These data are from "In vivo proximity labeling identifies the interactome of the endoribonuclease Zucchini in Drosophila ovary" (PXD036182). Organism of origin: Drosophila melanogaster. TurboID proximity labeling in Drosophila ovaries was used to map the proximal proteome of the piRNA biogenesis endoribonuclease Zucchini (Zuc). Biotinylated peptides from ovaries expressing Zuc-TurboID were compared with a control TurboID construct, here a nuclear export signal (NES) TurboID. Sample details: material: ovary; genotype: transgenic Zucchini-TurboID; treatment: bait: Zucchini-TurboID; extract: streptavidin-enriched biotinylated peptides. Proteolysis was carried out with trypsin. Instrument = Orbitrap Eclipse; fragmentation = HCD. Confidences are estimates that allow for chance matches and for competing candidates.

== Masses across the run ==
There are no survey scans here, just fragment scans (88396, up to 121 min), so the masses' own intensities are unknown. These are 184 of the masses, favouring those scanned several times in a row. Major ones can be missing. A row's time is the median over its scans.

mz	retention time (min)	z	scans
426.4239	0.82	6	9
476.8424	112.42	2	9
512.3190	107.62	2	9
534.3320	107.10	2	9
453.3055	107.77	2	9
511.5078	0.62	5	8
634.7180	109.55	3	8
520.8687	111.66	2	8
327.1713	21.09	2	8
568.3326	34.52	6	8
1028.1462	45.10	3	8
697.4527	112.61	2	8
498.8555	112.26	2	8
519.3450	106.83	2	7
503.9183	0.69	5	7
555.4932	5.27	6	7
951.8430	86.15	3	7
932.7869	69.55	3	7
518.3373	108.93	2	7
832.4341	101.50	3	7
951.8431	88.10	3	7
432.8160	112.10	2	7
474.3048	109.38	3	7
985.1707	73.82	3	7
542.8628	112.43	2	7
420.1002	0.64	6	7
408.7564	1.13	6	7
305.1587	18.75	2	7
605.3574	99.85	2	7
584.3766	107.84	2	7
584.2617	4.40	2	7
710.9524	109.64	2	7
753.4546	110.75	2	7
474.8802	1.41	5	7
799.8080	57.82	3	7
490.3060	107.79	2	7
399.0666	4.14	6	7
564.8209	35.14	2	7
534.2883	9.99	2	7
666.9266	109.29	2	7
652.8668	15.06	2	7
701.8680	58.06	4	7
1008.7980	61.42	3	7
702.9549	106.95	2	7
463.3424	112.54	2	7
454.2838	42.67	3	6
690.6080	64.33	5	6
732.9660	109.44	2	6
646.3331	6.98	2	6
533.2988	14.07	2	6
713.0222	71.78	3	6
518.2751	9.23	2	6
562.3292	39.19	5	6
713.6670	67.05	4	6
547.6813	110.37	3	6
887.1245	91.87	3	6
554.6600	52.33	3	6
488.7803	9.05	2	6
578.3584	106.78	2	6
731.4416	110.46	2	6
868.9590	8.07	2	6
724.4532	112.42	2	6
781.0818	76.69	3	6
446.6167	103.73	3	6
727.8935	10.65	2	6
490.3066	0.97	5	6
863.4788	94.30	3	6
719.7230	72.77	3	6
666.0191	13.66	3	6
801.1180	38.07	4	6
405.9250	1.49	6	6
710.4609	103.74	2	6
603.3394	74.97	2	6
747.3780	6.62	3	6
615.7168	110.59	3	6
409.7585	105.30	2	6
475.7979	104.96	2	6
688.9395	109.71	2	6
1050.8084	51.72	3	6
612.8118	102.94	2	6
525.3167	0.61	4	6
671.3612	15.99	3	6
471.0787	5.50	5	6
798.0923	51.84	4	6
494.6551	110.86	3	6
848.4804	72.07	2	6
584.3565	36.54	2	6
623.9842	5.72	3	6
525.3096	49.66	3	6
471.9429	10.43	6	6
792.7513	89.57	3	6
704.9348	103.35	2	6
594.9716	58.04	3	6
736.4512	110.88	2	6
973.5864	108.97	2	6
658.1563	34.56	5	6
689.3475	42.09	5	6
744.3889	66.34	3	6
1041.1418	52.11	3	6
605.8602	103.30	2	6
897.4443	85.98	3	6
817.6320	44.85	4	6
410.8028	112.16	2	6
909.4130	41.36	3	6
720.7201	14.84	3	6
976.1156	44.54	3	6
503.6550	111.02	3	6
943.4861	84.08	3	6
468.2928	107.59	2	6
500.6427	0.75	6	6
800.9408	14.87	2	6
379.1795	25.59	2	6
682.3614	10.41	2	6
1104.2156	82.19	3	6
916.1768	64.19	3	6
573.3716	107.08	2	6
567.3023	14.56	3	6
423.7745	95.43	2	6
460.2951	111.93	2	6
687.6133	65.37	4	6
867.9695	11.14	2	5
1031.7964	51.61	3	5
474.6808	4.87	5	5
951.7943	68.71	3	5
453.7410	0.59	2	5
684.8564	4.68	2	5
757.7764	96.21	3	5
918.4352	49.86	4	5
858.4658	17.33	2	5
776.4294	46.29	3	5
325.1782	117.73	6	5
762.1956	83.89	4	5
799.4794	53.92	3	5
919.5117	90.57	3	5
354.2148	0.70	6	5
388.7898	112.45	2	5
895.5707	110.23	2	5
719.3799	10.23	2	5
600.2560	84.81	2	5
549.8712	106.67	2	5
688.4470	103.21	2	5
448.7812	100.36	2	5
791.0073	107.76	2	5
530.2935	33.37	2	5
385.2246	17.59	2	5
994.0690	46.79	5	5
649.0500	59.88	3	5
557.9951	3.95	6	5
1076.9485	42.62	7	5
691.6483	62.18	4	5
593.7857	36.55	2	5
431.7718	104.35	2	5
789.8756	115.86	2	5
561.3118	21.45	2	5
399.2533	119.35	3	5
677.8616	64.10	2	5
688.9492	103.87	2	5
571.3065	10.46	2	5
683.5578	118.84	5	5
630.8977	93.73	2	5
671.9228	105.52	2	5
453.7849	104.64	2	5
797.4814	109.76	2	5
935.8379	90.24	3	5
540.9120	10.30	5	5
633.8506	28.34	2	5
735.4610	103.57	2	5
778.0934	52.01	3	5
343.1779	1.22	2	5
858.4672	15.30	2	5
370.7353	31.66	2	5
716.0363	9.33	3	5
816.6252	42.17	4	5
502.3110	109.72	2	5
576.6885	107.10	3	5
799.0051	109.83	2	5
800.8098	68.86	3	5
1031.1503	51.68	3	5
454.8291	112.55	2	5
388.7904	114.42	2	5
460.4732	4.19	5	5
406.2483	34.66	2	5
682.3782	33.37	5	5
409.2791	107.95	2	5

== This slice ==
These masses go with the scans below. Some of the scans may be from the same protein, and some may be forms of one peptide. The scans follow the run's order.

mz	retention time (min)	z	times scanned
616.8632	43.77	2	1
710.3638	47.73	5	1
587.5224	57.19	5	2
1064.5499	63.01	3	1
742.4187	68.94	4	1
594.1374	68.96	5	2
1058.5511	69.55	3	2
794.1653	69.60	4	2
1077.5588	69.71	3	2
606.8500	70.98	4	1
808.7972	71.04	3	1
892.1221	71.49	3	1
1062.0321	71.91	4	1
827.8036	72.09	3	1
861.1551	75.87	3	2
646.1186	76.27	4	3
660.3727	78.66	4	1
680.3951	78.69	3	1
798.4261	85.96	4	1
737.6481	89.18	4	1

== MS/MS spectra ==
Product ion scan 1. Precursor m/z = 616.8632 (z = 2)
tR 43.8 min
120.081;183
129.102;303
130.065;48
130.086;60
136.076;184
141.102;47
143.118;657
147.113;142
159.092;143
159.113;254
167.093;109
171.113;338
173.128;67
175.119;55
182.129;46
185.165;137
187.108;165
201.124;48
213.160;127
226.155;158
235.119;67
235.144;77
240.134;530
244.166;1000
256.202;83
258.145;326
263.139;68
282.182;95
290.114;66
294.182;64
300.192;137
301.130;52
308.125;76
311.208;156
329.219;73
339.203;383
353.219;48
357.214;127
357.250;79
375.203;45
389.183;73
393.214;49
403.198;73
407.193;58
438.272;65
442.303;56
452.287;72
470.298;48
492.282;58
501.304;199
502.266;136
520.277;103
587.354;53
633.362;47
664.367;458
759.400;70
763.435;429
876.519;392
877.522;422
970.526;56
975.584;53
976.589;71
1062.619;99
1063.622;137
Call: GLSVLVYGSIPK 0.99
From: Citrate transport protein (sea, Q7KSQ0)
Explained peaks:
y1-H2O 129.102
y1-NH3 130.086
imm(Y) 136.076
a2 143.118
y1 147.113
SV-CO internal 159.113
b2 171.113
LS-CO internal 173.128
VL-CO internal 185.165
SV internal 187.108
LS internal 201.124
VL internal 213.160
y2-H2O 226.155
VY-CO internal 235.144
b3-H2O 240.134
y2 244.166
b3 258.145
VY internal 263.139
LSV-H2O internal 282.182
YGS-H2O internal 290.114
LSV internal 300.192
YGS internal 308.125
a4 329.219
b4-H2O 339.203
b4 357.214
y3 357.250
VYGS internal 407.193
a5 442.303
b5-H2O 452.287
b5 470.298
y5 501.304
y6 664.367
y7 763.435
y8 876.519
y8+i 877.522
y9 975.584
y10 1062.619

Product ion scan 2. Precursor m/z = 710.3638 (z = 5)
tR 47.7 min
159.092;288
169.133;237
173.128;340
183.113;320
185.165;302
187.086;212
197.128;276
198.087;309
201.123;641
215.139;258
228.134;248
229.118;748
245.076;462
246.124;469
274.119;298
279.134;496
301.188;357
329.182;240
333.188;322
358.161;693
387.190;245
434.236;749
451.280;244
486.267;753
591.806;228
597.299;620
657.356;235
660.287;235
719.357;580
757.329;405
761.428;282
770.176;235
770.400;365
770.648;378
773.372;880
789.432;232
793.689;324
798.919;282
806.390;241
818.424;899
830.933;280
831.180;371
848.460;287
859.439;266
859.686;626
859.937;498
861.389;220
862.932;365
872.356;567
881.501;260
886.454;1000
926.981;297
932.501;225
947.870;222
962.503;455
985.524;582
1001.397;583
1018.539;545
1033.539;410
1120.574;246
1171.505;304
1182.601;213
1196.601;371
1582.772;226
Call: IDEIFGTVRDYSVSIKLSDNVYANSFKPNQK 0.90
From: H/ACA ribonucleoprotein complex subunit 1 (Gar1, Q7KVQ0)
Explained peaks:
a2 201.123
b2 229.118
b3 358.161
y4 486.267
y6 761.428
y14^2 806.390
y7 848.460
y15^2 862.932
y16^2 926.981
y8 962.503
y9 1033.539
y10 1196.601
b14 1582.772
Probable second peptide in the scan: GTGIVSAPVPKKLLTMAGIEDC(+57.02)YTSAR, 4+, precursor 709.62. Ions: b4 329.182, y3 333.188, y4 434.236, y5 597.299, y6 757.329, y7 872.356, y8 1001.397, y10 1171.505

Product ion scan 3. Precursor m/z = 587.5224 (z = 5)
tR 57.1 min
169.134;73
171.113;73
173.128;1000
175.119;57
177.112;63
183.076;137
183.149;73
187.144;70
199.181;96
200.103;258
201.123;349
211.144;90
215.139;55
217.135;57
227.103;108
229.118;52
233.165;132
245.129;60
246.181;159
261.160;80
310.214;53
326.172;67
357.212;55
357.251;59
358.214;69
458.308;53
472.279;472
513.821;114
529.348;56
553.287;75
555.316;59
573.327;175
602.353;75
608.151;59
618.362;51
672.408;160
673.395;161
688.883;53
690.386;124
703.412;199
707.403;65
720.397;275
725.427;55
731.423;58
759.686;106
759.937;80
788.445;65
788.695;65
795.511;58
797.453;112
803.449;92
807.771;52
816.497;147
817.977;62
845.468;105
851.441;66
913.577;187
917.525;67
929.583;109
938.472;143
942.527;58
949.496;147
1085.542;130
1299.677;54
Call: TVAQLDVSHAKLVSGKTLFSMFTPEVK 0.90
From: Isochorismatase domain-containing protein 1 (Dmel\CG3663, Q9W127)
Explained peaks:
VA internal 171.113
a2 173.128
TL-CO internal 187.144
AQ internal 200.103
b2 201.123
TL internal 215.139
PE internal 227.103
LD internal 229.118
LF-CO internal 233.165
y2 246.181
LF internal 261.160
PEV internal 326.172
y3-H2O 357.212
y4 472.279
y5-H2O 555.316
y5 573.327
y19^3 707.403
y6 720.397
y22^3 807.771
b16^2 817.977
y23^3 845.468
y7 851.441
y8 938.472
y9 1085.542
y11 1299.677

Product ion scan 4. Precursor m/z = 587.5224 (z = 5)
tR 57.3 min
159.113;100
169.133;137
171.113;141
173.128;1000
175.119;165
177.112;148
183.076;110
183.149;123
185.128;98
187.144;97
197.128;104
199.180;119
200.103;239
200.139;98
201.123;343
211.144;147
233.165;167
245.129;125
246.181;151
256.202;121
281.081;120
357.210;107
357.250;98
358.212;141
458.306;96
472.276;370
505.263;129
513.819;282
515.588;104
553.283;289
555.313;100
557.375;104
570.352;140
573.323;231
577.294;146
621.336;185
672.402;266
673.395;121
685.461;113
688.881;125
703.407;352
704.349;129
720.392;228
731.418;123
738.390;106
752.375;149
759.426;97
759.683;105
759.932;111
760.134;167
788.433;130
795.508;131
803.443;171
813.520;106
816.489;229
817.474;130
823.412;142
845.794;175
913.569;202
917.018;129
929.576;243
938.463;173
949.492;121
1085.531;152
Same precursor as scan 3 and at about the same time. Recurring here: that scan's b2, y2, y4, y5, y6, y8 and y9.
Call: TVAQLDVSHAKLVSGKTLFSMFTPEVK 0.90
From: Isochorismatase domain-containing protein 1 (Dmel\CG3663, Q9W127)
Explained peaks:
a2 173.128
b2 201.123
y2 246.181
y3-H2O 357.210
y4 472.276
y5-H2O 555.313
y5 573.323
y6 720.392
y8 938.463
y9 1085.531

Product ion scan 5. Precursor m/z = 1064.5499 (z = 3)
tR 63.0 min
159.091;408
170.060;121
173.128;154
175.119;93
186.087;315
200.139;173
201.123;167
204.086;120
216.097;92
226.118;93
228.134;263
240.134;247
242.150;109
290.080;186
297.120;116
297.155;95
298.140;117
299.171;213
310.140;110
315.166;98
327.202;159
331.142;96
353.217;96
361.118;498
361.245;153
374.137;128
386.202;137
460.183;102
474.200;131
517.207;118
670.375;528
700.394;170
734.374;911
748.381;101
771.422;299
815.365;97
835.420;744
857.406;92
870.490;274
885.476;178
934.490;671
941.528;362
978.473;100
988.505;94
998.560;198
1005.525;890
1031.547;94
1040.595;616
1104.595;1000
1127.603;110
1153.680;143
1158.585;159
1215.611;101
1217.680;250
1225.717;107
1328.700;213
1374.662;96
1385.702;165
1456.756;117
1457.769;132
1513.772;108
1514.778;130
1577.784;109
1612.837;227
Call: GQLSNSGKLLC(+57.02)GLGAGVC(+57.02)EAIVAVTPM(+15.99)ETIK at M+2 0.98
From: Citrate transport protein (sea, Q7KSQ0)
Explained peaks:
LS-CO internal 173.128
b2 186.087
LS internal 201.123
GLG internal 228.134
QL internal 242.150
C(+57.02)E internal 290.080
LSN-H2O internal 297.155
b3 299.171
LSN internal 315.166
LC(+57.02)G internal 331.142
C(+57.02)EA internal 361.118
y3 361.245
PM(+15.99)E internal 374.137
b4 386.202
VC(+57.02)EA internal 460.183
C(+57.02)EAI internal 474.200
y6-CH4SO 670.375
y6 734.374
b16-H2O^2 748.381
y7-CH4SO 771.422
y7 835.420
y8-CH4SO 870.490
b9 885.476
y8 934.490
y9-CH4SO 941.528
b20-NH3^2 978.473
y9-NH3 988.505
b10 998.560
y9 1005.525
y10-CH4SO 1040.595
y10 1104.595
y11-CH4SO 1153.680
b11 1158.585
b12 1215.611
y11 1217.680
b13 1328.700
b15 1456.756
b15+i 1457.769
b16 1513.772
b16+i 1514.778
y14 1577.784
b17 1612.837

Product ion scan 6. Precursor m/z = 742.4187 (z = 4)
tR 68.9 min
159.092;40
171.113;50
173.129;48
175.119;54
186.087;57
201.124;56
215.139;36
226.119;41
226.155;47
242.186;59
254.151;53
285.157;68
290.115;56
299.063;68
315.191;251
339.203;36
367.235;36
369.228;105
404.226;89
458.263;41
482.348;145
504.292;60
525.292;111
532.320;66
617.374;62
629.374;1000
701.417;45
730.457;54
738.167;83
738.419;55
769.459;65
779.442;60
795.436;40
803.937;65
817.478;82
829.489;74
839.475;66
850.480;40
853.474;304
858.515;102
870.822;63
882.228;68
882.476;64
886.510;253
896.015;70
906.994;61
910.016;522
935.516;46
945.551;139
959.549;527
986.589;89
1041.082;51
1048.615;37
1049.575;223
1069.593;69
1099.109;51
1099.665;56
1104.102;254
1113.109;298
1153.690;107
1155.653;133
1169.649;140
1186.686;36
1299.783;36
Call: TVGERGFLGLYRGLSVLVYGSIPKSAAR 0.90
From: Citrate transport protein (sea, Q7KSQ0)
Explained peaks:
LG internal 171.113
a2 173.129
y1 175.119
b2 201.124
PK internal 226.155
y6^2 315.191
y4 404.226
y10^2 525.292
y5 532.320
y6 629.374
parent-NH3^4 738.167
parent-NH3^4+i 738.419
b15^2 803.937
y8 829.489
b16^2 853.474
y9 886.510
b17^2 910.016
b18^2 959.549
b19^2 1041.082
y10 1049.575
b20^2 1069.593
b21-H2O^2 1104.102
b21^2 1113.109
b22^2 1169.649

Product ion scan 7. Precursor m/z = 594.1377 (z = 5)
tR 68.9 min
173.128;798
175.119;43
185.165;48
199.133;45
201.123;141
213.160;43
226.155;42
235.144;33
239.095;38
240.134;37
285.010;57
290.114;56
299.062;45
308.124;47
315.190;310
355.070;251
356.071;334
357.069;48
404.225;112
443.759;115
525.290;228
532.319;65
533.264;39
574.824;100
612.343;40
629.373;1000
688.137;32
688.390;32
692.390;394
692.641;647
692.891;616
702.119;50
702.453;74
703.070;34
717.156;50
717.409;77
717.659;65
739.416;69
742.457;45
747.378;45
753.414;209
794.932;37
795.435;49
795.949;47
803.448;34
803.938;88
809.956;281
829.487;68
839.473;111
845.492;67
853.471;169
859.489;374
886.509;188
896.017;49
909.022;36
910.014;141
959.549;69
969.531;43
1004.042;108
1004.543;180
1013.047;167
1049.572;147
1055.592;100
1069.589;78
The same neutral mass as scan 6, at another charge and at about the same time. Recurring here: scan 6's y4, y5, y6, y6^2, y8, y9, y10 and y10^2.
Call: TVGERGFLGLYRGLSVLVYGSIPKSAAR 0.99
From: Citrate transport protein (sea, Q7KSQ0)
Explained peaks:
a2 173.128
y1 175.119
VL-CO internal 185.165
b2 201.123
VL internal 213.160
PK internal 226.155
b3-H2O 240.134
YGS-H2O internal 290.114
YGS internal 308.124
y6^2 315.190
y4 404.225
y9^2 443.759
y10^2 525.290
y5 532.319
y11^2 574.824
y6-NH3 612.343
y6 629.373
y20^3 703.070
y7 742.457
b7 747.378
b15-H2O^2 794.932
b15-H2O^2+i 795.435
b15^2 803.938
y8 829.487
b16^2 853.471
y9 886.509
b17^2 910.014
b18^2 959.549
y10 1049.572
b20^2 1069.589

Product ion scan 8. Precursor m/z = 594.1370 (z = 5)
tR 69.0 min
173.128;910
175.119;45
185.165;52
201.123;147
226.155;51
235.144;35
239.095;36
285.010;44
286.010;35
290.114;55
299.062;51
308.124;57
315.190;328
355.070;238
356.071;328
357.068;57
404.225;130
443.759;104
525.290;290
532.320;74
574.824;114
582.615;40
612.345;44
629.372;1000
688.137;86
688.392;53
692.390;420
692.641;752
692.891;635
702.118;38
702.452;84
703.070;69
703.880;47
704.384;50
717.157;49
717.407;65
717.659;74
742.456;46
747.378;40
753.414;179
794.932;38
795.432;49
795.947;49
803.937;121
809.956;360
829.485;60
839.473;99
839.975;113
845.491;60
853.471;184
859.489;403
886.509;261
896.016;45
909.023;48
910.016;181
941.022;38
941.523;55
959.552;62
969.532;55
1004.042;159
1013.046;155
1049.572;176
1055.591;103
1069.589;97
The same neutral mass as scan 6, at another charge and at about the same time. The peaks in common include that scan's y4, y5, y6, y6^2, y8, y9, y10 and y10^2.
Call: TVGERGFLGLYRGLSVLVYGSIPKSAAR 0.99
From: Citrate transport protein (sea, Q7KSQ0)
Explained peaks:
a2 173.128
y1 175.119
b2 201.123
PK internal 226.155
YGS-H2O internal 290.114
YGS internal 308.124
y6^2 315.190
y4 404.225
y9^2 443.759
y10^2 525.290
y5 532.320
y11^2 574.824
y6-NH3 612.345
y6 629.372
y20^3 703.070
b13^2 703.880
b13^2+i 704.384
y7 742.456
b7 747.378
b15-H2O^2 794.932
b15-NH3^2 795.432
b15^2 803.937
y8 829.485
b16^2 853.471
y9 886.509
b17^2 910.016
b18^2 959.552
y10 1049.572
b20^2 1069.589

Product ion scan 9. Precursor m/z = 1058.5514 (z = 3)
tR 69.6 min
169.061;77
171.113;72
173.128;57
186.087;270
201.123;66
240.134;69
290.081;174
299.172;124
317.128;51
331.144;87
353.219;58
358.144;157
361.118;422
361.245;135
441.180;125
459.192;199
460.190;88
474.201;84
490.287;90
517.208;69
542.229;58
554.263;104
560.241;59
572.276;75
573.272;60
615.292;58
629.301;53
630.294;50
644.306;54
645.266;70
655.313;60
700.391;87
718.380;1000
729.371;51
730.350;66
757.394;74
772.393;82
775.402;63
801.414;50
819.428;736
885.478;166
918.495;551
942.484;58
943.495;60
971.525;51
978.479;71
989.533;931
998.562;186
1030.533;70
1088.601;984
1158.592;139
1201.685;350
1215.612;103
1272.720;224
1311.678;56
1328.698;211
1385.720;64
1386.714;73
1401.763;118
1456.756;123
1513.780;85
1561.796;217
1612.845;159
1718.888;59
Call: GQLSNSGKLLC(+57.02)GLGAGVC(+57.02)EAIVAVTPMETIK 0.99
From: Citrate transport protein (sea, Q7KSQ0)
Explained peaks:
b2-NH3 169.061
GL internal 171.113
LS-CO internal 173.128
b2 186.087
LS internal 201.123
C(+57.02)E internal 290.081
b3 299.172
GVC(+57.02) internal 317.128
LC(+57.02)G internal 331.144
PME internal 358.144
C(+57.02)EA internal 361.118
y3 361.245
TPME internal 459.192
C(+57.02)EAI internal 474.201
y4 490.287
PMETI internal 572.276
y6 718.380
b16^2 757.394
b8 772.393
y7-H2O 801.414
y7 819.428
b9 885.478
y8 918.495
y9-H2O 971.525
y9 989.533
b10 998.562
y10 1088.601
b11 1158.592
y11 1201.685
b12 1215.612
y12 1272.720
b13-NH3 1311.678
b13 1328.698
b14 1385.720
b14+i 1386.714
y13 1401.763
b15 1456.756
b16 1513.780
y14 1561.796
b17 1612.845

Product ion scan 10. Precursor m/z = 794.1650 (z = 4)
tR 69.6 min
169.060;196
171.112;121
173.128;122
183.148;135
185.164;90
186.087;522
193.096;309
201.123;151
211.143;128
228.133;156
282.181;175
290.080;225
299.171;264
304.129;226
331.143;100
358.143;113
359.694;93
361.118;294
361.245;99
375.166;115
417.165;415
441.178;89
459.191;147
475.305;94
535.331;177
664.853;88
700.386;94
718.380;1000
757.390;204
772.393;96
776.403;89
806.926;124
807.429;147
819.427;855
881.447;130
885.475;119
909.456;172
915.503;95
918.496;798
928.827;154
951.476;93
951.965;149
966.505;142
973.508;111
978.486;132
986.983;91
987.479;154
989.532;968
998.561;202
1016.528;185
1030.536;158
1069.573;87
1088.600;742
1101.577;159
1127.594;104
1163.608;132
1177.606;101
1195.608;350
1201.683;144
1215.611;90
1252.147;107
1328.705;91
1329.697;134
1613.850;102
The same neutral mass as scan 9, in a different charge state and at about the same time. The peaks in common include scan 9's b16^2, y3, y6, y7, y8, y9, y10 and y11.
Call: GQLSNSGKLLC(+57.02)GLGAGVC(+57.02)EAIVAVTPMETIK 0.99
From: Citrate transport protein (sea, Q7KSQ0)
Explained peaks:
b2-NH3 169.060
GL internal 171.112
LS-CO internal 173.128
b2 186.087
LS internal 201.123
GLG internal 228.133
C(+57.02)E internal 290.080
b3 299.171
LC(+57.02)G internal 331.143
PME internal 358.143
y6^2 359.694
C(+57.02)EA internal 361.118
y3 361.245
TPME internal 459.191
b13^2 664.853
y6 718.380
b16^2 757.390
b8 772.393
b17^2 806.926
b17^2+i 807.429
y7 819.427
b9 885.475
y8 918.496
b20^2 986.983
b20^2+i 987.479
y9 989.532
b10 998.561
y10 1088.600
y11 1201.683
b12 1215.611
b13 1328.705

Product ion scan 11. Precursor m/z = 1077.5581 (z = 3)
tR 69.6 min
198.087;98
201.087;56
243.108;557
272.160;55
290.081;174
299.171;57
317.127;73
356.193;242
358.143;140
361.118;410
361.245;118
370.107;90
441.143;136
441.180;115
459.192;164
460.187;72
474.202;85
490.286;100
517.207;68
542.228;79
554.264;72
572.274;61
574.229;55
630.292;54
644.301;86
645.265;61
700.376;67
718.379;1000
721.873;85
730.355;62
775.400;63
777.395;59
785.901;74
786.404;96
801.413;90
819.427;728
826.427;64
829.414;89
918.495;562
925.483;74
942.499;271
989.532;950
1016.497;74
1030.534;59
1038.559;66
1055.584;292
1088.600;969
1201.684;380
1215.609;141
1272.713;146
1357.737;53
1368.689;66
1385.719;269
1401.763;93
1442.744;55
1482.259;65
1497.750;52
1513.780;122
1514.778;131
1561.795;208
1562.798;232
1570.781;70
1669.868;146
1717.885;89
Against scan 9, this peptide measures about 57.02 Da heavier. The peaks in common include that scan's y7, y8, y9, y10, y11, y12, y13 and y14. Shifted by that mass: scan 9's b2 to 243.108, b3 to 356.193, b8 to 829.414, b9 to 942.499, b10 to 1055.584.
Call: (+57.02)-GQLSNSGKLLC(+57.02)GLGAGVC(+57.02)EAIVAVTPMETIK 0.60
From: Citrate transport protein (sea, Q7KSQ0), if the peptide is right
Explained peaks:
EA internal 201.087
b2 243.108
AVT internal 272.160
C(+57.02)E internal 290.081
GLGA internal 299.171
GVC(+57.02) internal 317.127
b3 356.193
PME internal 358.143
C(+57.02)EA internal 361.118
y3 361.245
TPME internal 459.192
VC(+57.02)EA internal 460.187
C(+57.02)EAI internal 474.202
y4 490.286
PMETI internal 572.274
b6 644.301
y6-H2O 700.376
y6 718.379
b14^2 721.873
b16-NH3^2 777.395
b16^2 785.901
b16^2+i 786.404
y7-H2O 801.413
y7 819.427
b17-H2O^2 826.427
b8 829.414
y8 918.495
b9 942.499
y9 989.532
b10-NH3 1038.559
b10 1055.584
y10 1088.600
y11 1201.684
b11 1215.609
y12 1272.713
b13-NH3 1368.689
b13 1385.719
y13 1401.763
b14 1442.744
b15 1513.780
b15+i 1514.778
y14 1561.795
y14+i 1562.798
b17 1669.868
y16 1717.885

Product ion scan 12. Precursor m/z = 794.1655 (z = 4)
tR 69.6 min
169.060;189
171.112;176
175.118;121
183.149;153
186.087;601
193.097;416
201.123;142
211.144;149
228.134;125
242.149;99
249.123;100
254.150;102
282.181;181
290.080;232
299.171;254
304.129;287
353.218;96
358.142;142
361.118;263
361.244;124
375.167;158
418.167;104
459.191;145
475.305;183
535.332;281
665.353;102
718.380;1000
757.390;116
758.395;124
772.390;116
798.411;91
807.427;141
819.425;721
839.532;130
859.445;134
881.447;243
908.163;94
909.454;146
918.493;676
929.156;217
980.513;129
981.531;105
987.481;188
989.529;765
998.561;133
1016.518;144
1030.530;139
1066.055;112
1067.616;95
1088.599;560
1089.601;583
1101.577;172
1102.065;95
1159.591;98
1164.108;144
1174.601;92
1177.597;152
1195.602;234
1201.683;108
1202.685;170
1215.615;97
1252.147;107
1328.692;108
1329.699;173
Same neutral mass as scan 9, at another charge and at about the same time. Recurring here: that scan's b16^2, y3, y6, y7, y8, y9, y10 and y11.
Call: GQLSNSGKLLC(+57.02)GLGAGVC(+57.02)EAIVAVTPMETIK 0.99
From: Citrate transport protein (sea, Q7KSQ0)
Explained peaks:
b2-NH3 169.060
GL internal 171.112
b2 186.087
LS internal 201.123
GLG internal 228.134
QL internal 242.149
C(+57.02)E internal 290.080
b3 299.171
PME internal 358.142
C(+57.02)EA internal 361.118
y3 361.244
TPME internal 459.191
y6 718.380
b16^2 757.390
b8 772.390
b17-NH3^2 798.411
y7 819.425
y16^2 859.445
y8 918.493
b10-NH3 981.531
y9 989.529
b10 998.561
y10 1088.599
y10+i 1089.601
y11 1201.683
b12 1215.615
b13 1328.692
b13+i 1329.699

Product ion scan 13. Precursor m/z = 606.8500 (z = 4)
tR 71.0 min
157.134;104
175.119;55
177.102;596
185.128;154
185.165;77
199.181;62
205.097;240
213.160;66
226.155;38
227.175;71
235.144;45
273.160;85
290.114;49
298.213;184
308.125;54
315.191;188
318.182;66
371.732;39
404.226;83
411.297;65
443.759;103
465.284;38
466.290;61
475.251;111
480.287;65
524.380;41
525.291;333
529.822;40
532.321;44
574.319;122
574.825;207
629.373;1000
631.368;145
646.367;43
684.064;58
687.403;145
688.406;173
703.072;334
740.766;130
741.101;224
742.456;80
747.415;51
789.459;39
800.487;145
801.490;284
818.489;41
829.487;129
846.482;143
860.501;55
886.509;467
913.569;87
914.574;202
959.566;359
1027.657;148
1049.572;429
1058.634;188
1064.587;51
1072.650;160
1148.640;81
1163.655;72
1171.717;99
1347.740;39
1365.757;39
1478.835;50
Compared with scan 6, the neutral mass is about 542.27 Da lighter. Recurring here: scan 6's y4, y5, y6, y6^2, y8, y9, y10 and y10^2. Shifted by that mass, divided by the ion's charge: scan 6's b18^2 to 688.406 (b13^2 here).
Call: GFLGLYRGLSVLVYGSIPKSAAR 0.99
From: Citrate transport protein (sea, Q7KSQ0)
Explained peaks:
y1 175.119
a2 177.102
VL-CO internal 185.165
b2 205.097
VL internal 213.160
PK internal 226.155
YGS-H2O internal 290.114
YGS internal 308.125
y6^2 315.191
b3 318.182
y7^2 371.732
y4 404.226
y9^2 443.759
y10^2 525.291
y5 532.321
y11^2 574.825
y6 629.373
y12^2 631.368
y18^3 646.367
y19^3 684.064
b13^2 688.406
y20^3 703.072
y21^3 740.766
y21^3+i 741.101
y7 742.456
y8 829.487
y9 886.509
y10 1049.572
b10 1064.587
y11 1148.640
b11 1163.655
Probable second peptide in the scan: ALLLLLVGGVDK, 2+, precursor 605.89. Ions: b2 185.128, b3 298.213, b4 411.297, y5 475.251, b5 524.380, y6 574.319, y7 687.403, y8 800.487, y9 913.569

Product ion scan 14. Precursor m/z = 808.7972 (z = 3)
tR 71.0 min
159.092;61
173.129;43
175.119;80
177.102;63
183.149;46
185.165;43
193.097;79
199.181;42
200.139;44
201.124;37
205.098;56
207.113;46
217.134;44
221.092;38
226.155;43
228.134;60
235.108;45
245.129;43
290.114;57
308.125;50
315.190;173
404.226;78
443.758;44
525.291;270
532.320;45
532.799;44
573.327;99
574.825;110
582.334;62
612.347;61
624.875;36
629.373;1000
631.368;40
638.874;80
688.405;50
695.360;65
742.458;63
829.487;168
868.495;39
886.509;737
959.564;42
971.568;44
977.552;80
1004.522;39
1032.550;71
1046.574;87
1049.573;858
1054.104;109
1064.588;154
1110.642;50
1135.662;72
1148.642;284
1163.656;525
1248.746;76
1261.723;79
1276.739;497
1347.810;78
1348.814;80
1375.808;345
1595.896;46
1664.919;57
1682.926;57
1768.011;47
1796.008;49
The same neutral mass as scan 13, at another charge and at about the same time. The peaks in common include that scan's y8, y9, y9^2, y10, y10^2, y11, y11^2 and y12^2.
Call: GFLGLYRGLSVLVYGSIPKSAAR 0.99
From: Citrate transport protein (sea, Q7KSQ0)
Explained peaks:
LS-CO internal 173.129
y1 175.119
a2 177.102
YG-CO internal 193.097
LS internal 201.124
b2 205.098
YG internal 221.092
PK internal 226.155
YGS-H2O internal 290.114
YGS internal 308.125
y6^2 315.190
y4 404.226
y9^2 443.758
y10^2 525.291
y5 532.320
b10^2 532.799
b11-H2O^2 573.327
y11^2 574.825
b11^2 582.334
y6-NH3 612.347
y6 629.373
y12^2 631.368
b12^2 638.874
b13^2 688.405
y7 742.458
y8 829.487
y9-H2O 868.495
y9 886.509
b9 977.552
y10-NH3 1032.550
b10-H2O 1046.574
y10 1049.573
y20^2 1054.104
b10 1064.588
y21^2 1110.642
a11 1135.662
y11 1148.642
b11 1163.656
a12 1248.746
y12 1261.723
b12 1276.739
a13 1347.810
a13+i 1348.814
b13 1375.808
b15 1595.896
b16-H2O 1664.919
b16 1682.926
a17 1768.011
b17 1796.008

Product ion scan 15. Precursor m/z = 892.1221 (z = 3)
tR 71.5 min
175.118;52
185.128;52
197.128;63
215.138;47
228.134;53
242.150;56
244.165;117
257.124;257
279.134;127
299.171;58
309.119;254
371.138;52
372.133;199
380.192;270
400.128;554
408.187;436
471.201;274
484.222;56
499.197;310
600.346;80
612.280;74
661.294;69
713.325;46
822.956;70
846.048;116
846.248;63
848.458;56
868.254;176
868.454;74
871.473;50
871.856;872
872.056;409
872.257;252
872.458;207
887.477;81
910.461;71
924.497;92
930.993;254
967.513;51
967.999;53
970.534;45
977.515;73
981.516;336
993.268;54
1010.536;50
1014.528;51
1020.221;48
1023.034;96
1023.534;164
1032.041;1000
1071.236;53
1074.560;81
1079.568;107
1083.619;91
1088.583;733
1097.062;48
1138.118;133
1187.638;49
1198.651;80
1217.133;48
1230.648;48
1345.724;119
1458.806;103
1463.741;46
Call: (-17.03)-QAGC(+57.02)VITTSESVIFDLVRDKNNPK 0.99
From: Isochorismatase domain-containing protein 1 (Dmel\CG3663, Q9W127)
Explained peaks:
IT-H2O internal 197.128
IT internal 215.138
y2 244.165
a4 372.133
b4 400.128
a5 471.201
b5 499.197
y5 600.346
b6 612.280
b7 713.325
y14^2 822.956
y7 871.473
y15^2 887.477
y16^2 930.993
y8 970.534
y17^2 981.516
y18-H2O^2 1023.034
y18-NH3^2 1023.534
y18^2 1032.041
y19-H2O^2 1079.568
y9 1083.619
y19^2 1088.583
y20^2 1138.118
y10 1198.651
y11 1345.724
y12 1458.806

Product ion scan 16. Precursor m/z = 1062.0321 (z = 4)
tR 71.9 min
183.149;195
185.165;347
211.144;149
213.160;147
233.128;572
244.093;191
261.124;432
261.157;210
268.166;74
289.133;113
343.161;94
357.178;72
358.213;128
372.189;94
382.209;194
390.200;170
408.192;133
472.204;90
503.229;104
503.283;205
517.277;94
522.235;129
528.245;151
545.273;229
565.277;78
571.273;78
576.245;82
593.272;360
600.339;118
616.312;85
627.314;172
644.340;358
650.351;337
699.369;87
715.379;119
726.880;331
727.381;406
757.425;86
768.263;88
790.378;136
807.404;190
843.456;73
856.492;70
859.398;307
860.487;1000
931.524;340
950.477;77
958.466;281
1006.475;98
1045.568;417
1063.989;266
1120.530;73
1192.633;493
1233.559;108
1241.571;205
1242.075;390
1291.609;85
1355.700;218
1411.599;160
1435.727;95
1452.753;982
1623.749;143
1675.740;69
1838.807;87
Call: VIPLGNYVYSC(+57.02)QNDLVC(+57.02)KVDIQDVPYFNAPIFLENK 0.90
From: H/ACA ribonucleoprotein complex subunit 1 (Gar1, Q7KVQ0)
Explained peaks:
IP-CO internal 183.149
a2 185.165
IP internal 211.144
b2 213.160
PY-CO internal 233.128
QD internal 244.093
PY internal 261.124
y2 261.157
PLG internal 268.166
C(+57.02)K internal 289.133
NDL internal 343.161
DIQ internal 357.178
PIF internal 358.213
y3-H2O 372.189
PLGN internal 382.209
y3 390.200
PYF internal 408.192
DIQD internal 472.204
C(+57.02)KVD internal 503.229
y4 503.283
PYFN internal 522.235
PLGNY internal 545.273
PYFNA internal 593.272
PIFLE internal 600.339
PLGNYV internal 644.340
y5 650.351
y12^2 726.880
y12^2+i 727.381
b7 757.425
y7-NH3 843.456
b8 856.492
y7 860.487
y8 931.524
y9 1045.568
y10 1192.633
y11 1355.700
y12-NH3 1435.727
y12 1452.753
b14 1623.749

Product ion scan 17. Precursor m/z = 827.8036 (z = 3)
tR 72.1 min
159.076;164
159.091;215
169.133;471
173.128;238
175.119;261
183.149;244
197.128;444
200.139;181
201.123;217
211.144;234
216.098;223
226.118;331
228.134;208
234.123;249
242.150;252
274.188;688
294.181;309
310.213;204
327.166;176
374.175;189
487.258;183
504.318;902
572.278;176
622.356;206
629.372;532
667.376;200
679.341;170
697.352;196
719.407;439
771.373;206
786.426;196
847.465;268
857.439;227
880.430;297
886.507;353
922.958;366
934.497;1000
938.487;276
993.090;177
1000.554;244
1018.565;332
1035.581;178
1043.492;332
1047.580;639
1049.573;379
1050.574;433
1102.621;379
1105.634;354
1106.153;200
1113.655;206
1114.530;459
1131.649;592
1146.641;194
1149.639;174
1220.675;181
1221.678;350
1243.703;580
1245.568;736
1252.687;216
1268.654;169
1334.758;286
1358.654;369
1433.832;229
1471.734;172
Call: no peptide assigned

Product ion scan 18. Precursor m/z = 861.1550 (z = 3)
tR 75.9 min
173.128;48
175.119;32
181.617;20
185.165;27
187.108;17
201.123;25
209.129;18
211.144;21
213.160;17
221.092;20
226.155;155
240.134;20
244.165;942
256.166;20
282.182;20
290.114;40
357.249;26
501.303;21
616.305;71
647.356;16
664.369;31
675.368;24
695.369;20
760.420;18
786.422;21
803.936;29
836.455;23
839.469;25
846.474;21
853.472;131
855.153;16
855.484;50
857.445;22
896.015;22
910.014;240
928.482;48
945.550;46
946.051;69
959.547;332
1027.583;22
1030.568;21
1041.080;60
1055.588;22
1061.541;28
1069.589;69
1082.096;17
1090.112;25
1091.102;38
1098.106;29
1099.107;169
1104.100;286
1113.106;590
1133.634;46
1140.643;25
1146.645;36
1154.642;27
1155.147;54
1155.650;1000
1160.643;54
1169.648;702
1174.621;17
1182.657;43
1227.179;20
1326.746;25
Relative to scan 6, the neutral mass is about 385.20 Da lighter. The peaks in common include scan 6's b15^2, b16^2, b17^2, b18^2, b19^2, b20^2, b21^2 and b22^2. Shifted by that mass: that scan's y6 to 244.165 (y2 here), y9 to 501.303 (y5 here), y10 to 664.369 (y6 here).
Call: TVGERGFLGLYRGLSVLVYGSIPK 0.99
From: Citrate transport protein (sea, Q7KSQ0)
Explained peaks:
a2 173.128
VL-CO internal 185.165
SV internal 187.108
b2 201.123
IP internal 211.144
VL internal 213.160
YG internal 221.092
y2-H2O 226.155
b3-H2O 240.134
y2 244.165
y3 357.249
y5 501.303
y6 664.369
b12^2 675.368
b13-NH3^2 695.369
b14^2 760.420
b15^2 803.936
b16^2 853.472
parent-H2O^3 855.153
parent-NH3^3 855.484
b17^2 910.014
b18^2 959.547
b10 1030.568
b19^2 1041.080
b20^2 1069.589
b21-H2O^2 1104.100
b21^2 1113.106
b22-H2O^2 1160.643
b22^2 1169.648
y22-NH3^2 1182.657

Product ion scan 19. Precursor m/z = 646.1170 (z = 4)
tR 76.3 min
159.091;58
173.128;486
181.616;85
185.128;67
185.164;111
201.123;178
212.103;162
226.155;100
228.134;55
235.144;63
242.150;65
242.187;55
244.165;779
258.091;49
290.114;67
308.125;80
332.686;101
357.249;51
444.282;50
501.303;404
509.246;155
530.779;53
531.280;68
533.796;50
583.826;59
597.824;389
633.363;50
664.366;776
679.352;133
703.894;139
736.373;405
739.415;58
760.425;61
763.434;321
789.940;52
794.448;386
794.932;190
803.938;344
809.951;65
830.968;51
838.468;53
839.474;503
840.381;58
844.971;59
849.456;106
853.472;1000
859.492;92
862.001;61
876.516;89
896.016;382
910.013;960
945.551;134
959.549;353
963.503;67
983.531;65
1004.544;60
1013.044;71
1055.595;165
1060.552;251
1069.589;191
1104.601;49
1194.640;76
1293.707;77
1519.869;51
The same neutral mass as scan 18, at another charge and at about the same time. Shared peaks include that scan's b16^2, b17^2, b18^2, b20^2, y2, y3, y5 and y6.
Call: TVGERGFLGLYRGLSVLVYGSIPK 0.90
From: Citrate transport protein (sea, Q7KSQ0)
Explained peaks:
a2 173.128
b2 201.123
y2-H2O 226.155
y5-H2O^2 242.150
y2 244.165
YGS-H2O internal 290.114
YGS internal 308.125
y6^2 332.686
y3 357.249
y4 444.282
y5 501.303
y6 664.366
b14^2 760.425
y7 763.434
y22^3 794.448
b15-H2O^2 794.932
b15^2 803.938
b16^2 853.472
y8-NH3 859.492
y8 876.516
b17^2 910.013
b18^2 959.549
b20^2 1069.589
b21-NH3^2 1104.601

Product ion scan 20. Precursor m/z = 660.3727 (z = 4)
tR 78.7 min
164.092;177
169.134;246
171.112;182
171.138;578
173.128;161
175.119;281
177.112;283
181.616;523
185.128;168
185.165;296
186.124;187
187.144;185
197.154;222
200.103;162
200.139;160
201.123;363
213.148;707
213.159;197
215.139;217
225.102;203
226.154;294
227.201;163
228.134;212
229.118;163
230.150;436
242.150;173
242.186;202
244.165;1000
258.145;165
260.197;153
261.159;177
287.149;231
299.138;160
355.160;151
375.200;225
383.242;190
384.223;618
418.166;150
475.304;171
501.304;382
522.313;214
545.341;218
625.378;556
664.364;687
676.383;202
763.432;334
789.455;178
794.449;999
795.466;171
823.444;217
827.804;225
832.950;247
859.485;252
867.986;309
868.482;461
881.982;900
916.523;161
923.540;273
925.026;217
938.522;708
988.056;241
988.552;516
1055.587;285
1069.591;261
Call: (+57.02)-TVGERGFLGLYRGLSVLVYGSIPK 0.30; else TVGE(+57.02)RGFLGLYRGLSVLVYGSIPK 0.05
From: Citrate transport protein (sea, Q7KSQ0), if the peptide is right
Explained peaks for the leading candidate:
y2-H2O 226.154
a2 230.150
y5-H2O^2 242.150
y2 244.165
b2 258.145
GFLG internal 375.200
y5 501.304
y6 664.364
y7 763.432
y22^3 794.449
b15-H2O^2 823.444
y8-NH3 859.485
b16^2 881.982
b17^2 938.522
b18^2 988.056
b18^2+i 988.552
b19^2 1069.591

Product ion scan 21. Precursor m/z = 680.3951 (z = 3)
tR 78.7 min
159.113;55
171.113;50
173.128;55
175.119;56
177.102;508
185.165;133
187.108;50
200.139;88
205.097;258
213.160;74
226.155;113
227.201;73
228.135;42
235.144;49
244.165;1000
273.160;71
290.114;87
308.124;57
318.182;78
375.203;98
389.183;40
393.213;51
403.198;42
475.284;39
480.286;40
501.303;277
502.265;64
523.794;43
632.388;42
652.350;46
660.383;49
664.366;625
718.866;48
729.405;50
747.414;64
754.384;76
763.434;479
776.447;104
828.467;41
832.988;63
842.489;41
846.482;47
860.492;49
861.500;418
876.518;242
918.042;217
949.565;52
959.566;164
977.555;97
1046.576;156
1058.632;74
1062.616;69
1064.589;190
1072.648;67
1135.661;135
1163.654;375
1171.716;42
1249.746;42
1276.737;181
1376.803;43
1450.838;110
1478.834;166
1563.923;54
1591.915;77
Relative to scan 14, the neutral mass is about 385.21 Da lighter. Recurring here: that scan's b2, b9, b10, b11 and b12. Moved by the same mass: that scan's y6 to 244.165 (y2 here), y9 to 501.303 (y5 here), y10 to 664.366 (y6 here), y11 to 763.434 (y7 here), y12 to 876.518 (y8 here).
Call: GFLGLYRGLSVLVYGSIPK 0.99
From: Citrate transport protein (sea, Q7KSQ0)
Explained peaks:
SV-CO internal 159.113
LG internal 171.113
a2 177.102
VL-CO internal 185.165
SV internal 187.108
b2 205.097
VL internal 213.160
y2-H2O 226.155
y2 244.165
YGS-H2O internal 290.114
YGS internal 308.124
b3 318.182
b4 375.203
y5 501.303
b10-H2O^2 523.794
y6 664.366
y7 763.434
y14^2 776.447
y15^2 832.988
y16^2 861.500
y8 876.518
y17^2 918.042
a9 949.565
b9 977.555
b10-H2O 1046.576
y10 1062.616
b10 1064.589
a11 1135.661
b11 1163.654
b12 1276.737

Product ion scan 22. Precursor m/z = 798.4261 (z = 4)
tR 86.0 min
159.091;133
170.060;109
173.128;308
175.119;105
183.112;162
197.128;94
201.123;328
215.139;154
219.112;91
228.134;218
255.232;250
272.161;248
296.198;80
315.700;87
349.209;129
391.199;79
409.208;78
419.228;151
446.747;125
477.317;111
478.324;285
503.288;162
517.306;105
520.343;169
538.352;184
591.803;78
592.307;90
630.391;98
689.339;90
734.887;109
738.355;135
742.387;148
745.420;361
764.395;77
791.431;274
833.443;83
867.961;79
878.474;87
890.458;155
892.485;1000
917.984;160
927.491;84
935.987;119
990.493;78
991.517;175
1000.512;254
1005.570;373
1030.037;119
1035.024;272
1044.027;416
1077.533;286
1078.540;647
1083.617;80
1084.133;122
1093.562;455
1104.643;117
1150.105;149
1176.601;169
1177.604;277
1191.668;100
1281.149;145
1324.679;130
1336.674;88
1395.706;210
Call: DLALDRLRQAGC(+57.02)VITTSESVIFDLVRDK 0.90
From: Isochorismatase domain-containing protein 1 (Dmel\CG3663, Q9W127)
Explained peaks:
IT-H2O internal 197.128
a2 201.123
IT internal 215.139
a3 272.161
y5^2 315.700
y7^2 446.747
y8^2 503.288
y4 517.306
y5 630.391
b13^2 734.887
y6 745.420
b14^2 791.431
b15-NH3^2 833.443
y7 892.485
b17^2 935.987
y17^2 991.517
b18^2 1000.512
y8 1005.570
b19-H2O^2 1035.024
b19^2 1044.027
b20^2 1093.562
y9 1104.643
b21^2 1150.105
y10 1191.668
b23^2 1281.149
Probable second peptide in the scan: TVAFVSTFATFFTR, 2+, precursor 797.92. Ions: y1 175.119, b4 419.228, y6 742.387, y9 1077.533, y10 1176.601

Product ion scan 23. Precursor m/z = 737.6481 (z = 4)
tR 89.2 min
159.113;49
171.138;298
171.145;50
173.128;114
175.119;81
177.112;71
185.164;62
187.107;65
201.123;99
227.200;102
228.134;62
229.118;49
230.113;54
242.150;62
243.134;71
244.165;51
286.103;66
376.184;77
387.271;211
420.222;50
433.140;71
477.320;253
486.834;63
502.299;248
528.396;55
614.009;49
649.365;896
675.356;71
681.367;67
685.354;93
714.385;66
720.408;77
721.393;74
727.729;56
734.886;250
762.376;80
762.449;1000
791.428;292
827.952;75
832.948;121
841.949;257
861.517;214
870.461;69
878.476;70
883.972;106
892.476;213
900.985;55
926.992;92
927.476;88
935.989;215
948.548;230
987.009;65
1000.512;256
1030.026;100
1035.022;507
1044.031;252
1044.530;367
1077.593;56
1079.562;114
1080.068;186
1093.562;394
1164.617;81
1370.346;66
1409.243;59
Relative to scan 22, the neutral mass is about 243.11 Da lighter. The peaks in common include scan 22's b13^2, b14^2, b17^2, b18^2, b19^2 and b20^2. Moved by the same mass: that scan's y5 to 387.271 (y3 here), y6 to 502.299 (y4 here), y7 to 649.365 (y5 here), y8 to 762.449 (y6 here), y9 to 861.517 (y7 here).
Call: DLALDRLRQAGC(+57.02)VITTSESVIFDLVR 0.99
From: Isochorismatase domain-containing protein 1 (Dmel\CG3663, Q9W127)
Explained peaks:
SV-CO internal 159.113
y1 175.119
SV internal 187.107
a2 201.123
b2 229.118
IFD internal 376.184
y3 387.271
y4 502.299
y5 649.365
b12^2 685.354
b13^2 734.886
y6 762.449
b14^2 791.428
b15-H2O^2 832.948
b15^2 841.949
y7 861.517
b16^2 892.476
b17-H2O^2 926.992
b17-NH3^2 927.476
b17^2 935.989
y8 948.548
b18^2 1000.512
b19-H2O^2 1035.022
b19^2 1044.031
b19^2+i 1044.530
y9 1077.593
b20^2 1093.562
y10 1164.617

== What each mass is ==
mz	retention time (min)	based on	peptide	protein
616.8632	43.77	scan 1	GLSVLVYGSIPK	sea
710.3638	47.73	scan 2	IDEIFGTVRDYSVSIKLSDNVYANSFKPNQK	Gar1
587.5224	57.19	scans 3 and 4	TVAQLDVSHAKLVSGKTLFSMFTPEVK	Isochorismatase domain-containing protein 1 (Q9W127)
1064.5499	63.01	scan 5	GQLSNSGKLLC(+57.02)GLGAGVC(+57.02)EAIVAVTPM(+15.99)ETIK at M+2	sea
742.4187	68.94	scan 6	TVGERGFLGLYRGLSVLVYGSIPKSAAR	sea
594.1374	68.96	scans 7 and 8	TVGERGFLGLYRGLSVLVYGSIPKSAAR	sea
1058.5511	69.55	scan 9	GQLSNSGKLLC(+57.02)GLGAGVC(+57.02)EAIVAVTPMETIK	sea
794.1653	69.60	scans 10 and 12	GQLSNSGKLLC(+57.02)GLGAGVC(+57.02)EAIVAVTPMETIK	sea
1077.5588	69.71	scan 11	(+57.02)-GQLSNSGKLLC(+57.02)GLGAGVC(+57.02)EAIVAVTPMETIK (uncertain)	sea, if the peptide is right
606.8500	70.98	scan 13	GFLGLYRGLSVLVYGSIPKSAAR	sea
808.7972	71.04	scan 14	GFLGLYRGLSVLVYGSIPKSAAR	sea
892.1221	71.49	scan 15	(-17.03)-QAGC(+57.02)VITTSESVIFDLVRDKNNPK	Isochorismatase domain-containing protein 1 (Q9W127)
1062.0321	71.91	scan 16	VIPLGNYVYSC(+57.02)QNDLVC(+57.02)KVDIQDVPYFNAPIFLENK	Gar1
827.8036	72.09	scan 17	unknown	-
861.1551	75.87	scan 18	TVGERGFLGLYRGLSVLVYGSIPK	sea
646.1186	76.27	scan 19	TVGERGFLGLYRGLSVLVYGSIPK	sea
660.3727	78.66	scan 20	(+57.02)-TVGERGFLGLYRGLSVLVYGSIPK (only a guess)	sea, if the peptide is right
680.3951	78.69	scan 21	GFLGLYRGLSVLVYGSIPK	sea
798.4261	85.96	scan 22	DLALDRLRQAGC(+57.02)VITTSESVIFDLVRDK	Isochorismatase domain-containing protein 1 (Q9W127)
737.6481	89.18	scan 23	DLALDRLRQAGC(+57.02)VITTSESVIFDLVR	Isochorismatase domain-containing protein 1 (Q9W127)

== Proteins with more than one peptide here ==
- Scans 1, 5, 6, 7, 8, 9, 10, 12, 13, 14, 18, 19 and 21: 6 peptides of Citrate transport protein (sea, Q7KSQ0). These scans cover residues 82-109 and 125-155 of its 317 residues. Scans 11 and 20 may belong here too.
- Scans 2 and 16: 2 peptides of H/ACA ribonucleoprotein complex subunit 1 (Gar1, Q7KVQ0). These scans cover residues 69-104 and 110-140 of its 237 residues.
- Scans 3, 4, 15, 22 and 23: 4 peptides of Isochorismatase domain-containing protein 1 (Dmel\CG3663, Q9W127). These scans cover residues 65-91 and 146-177 of its 208 residues.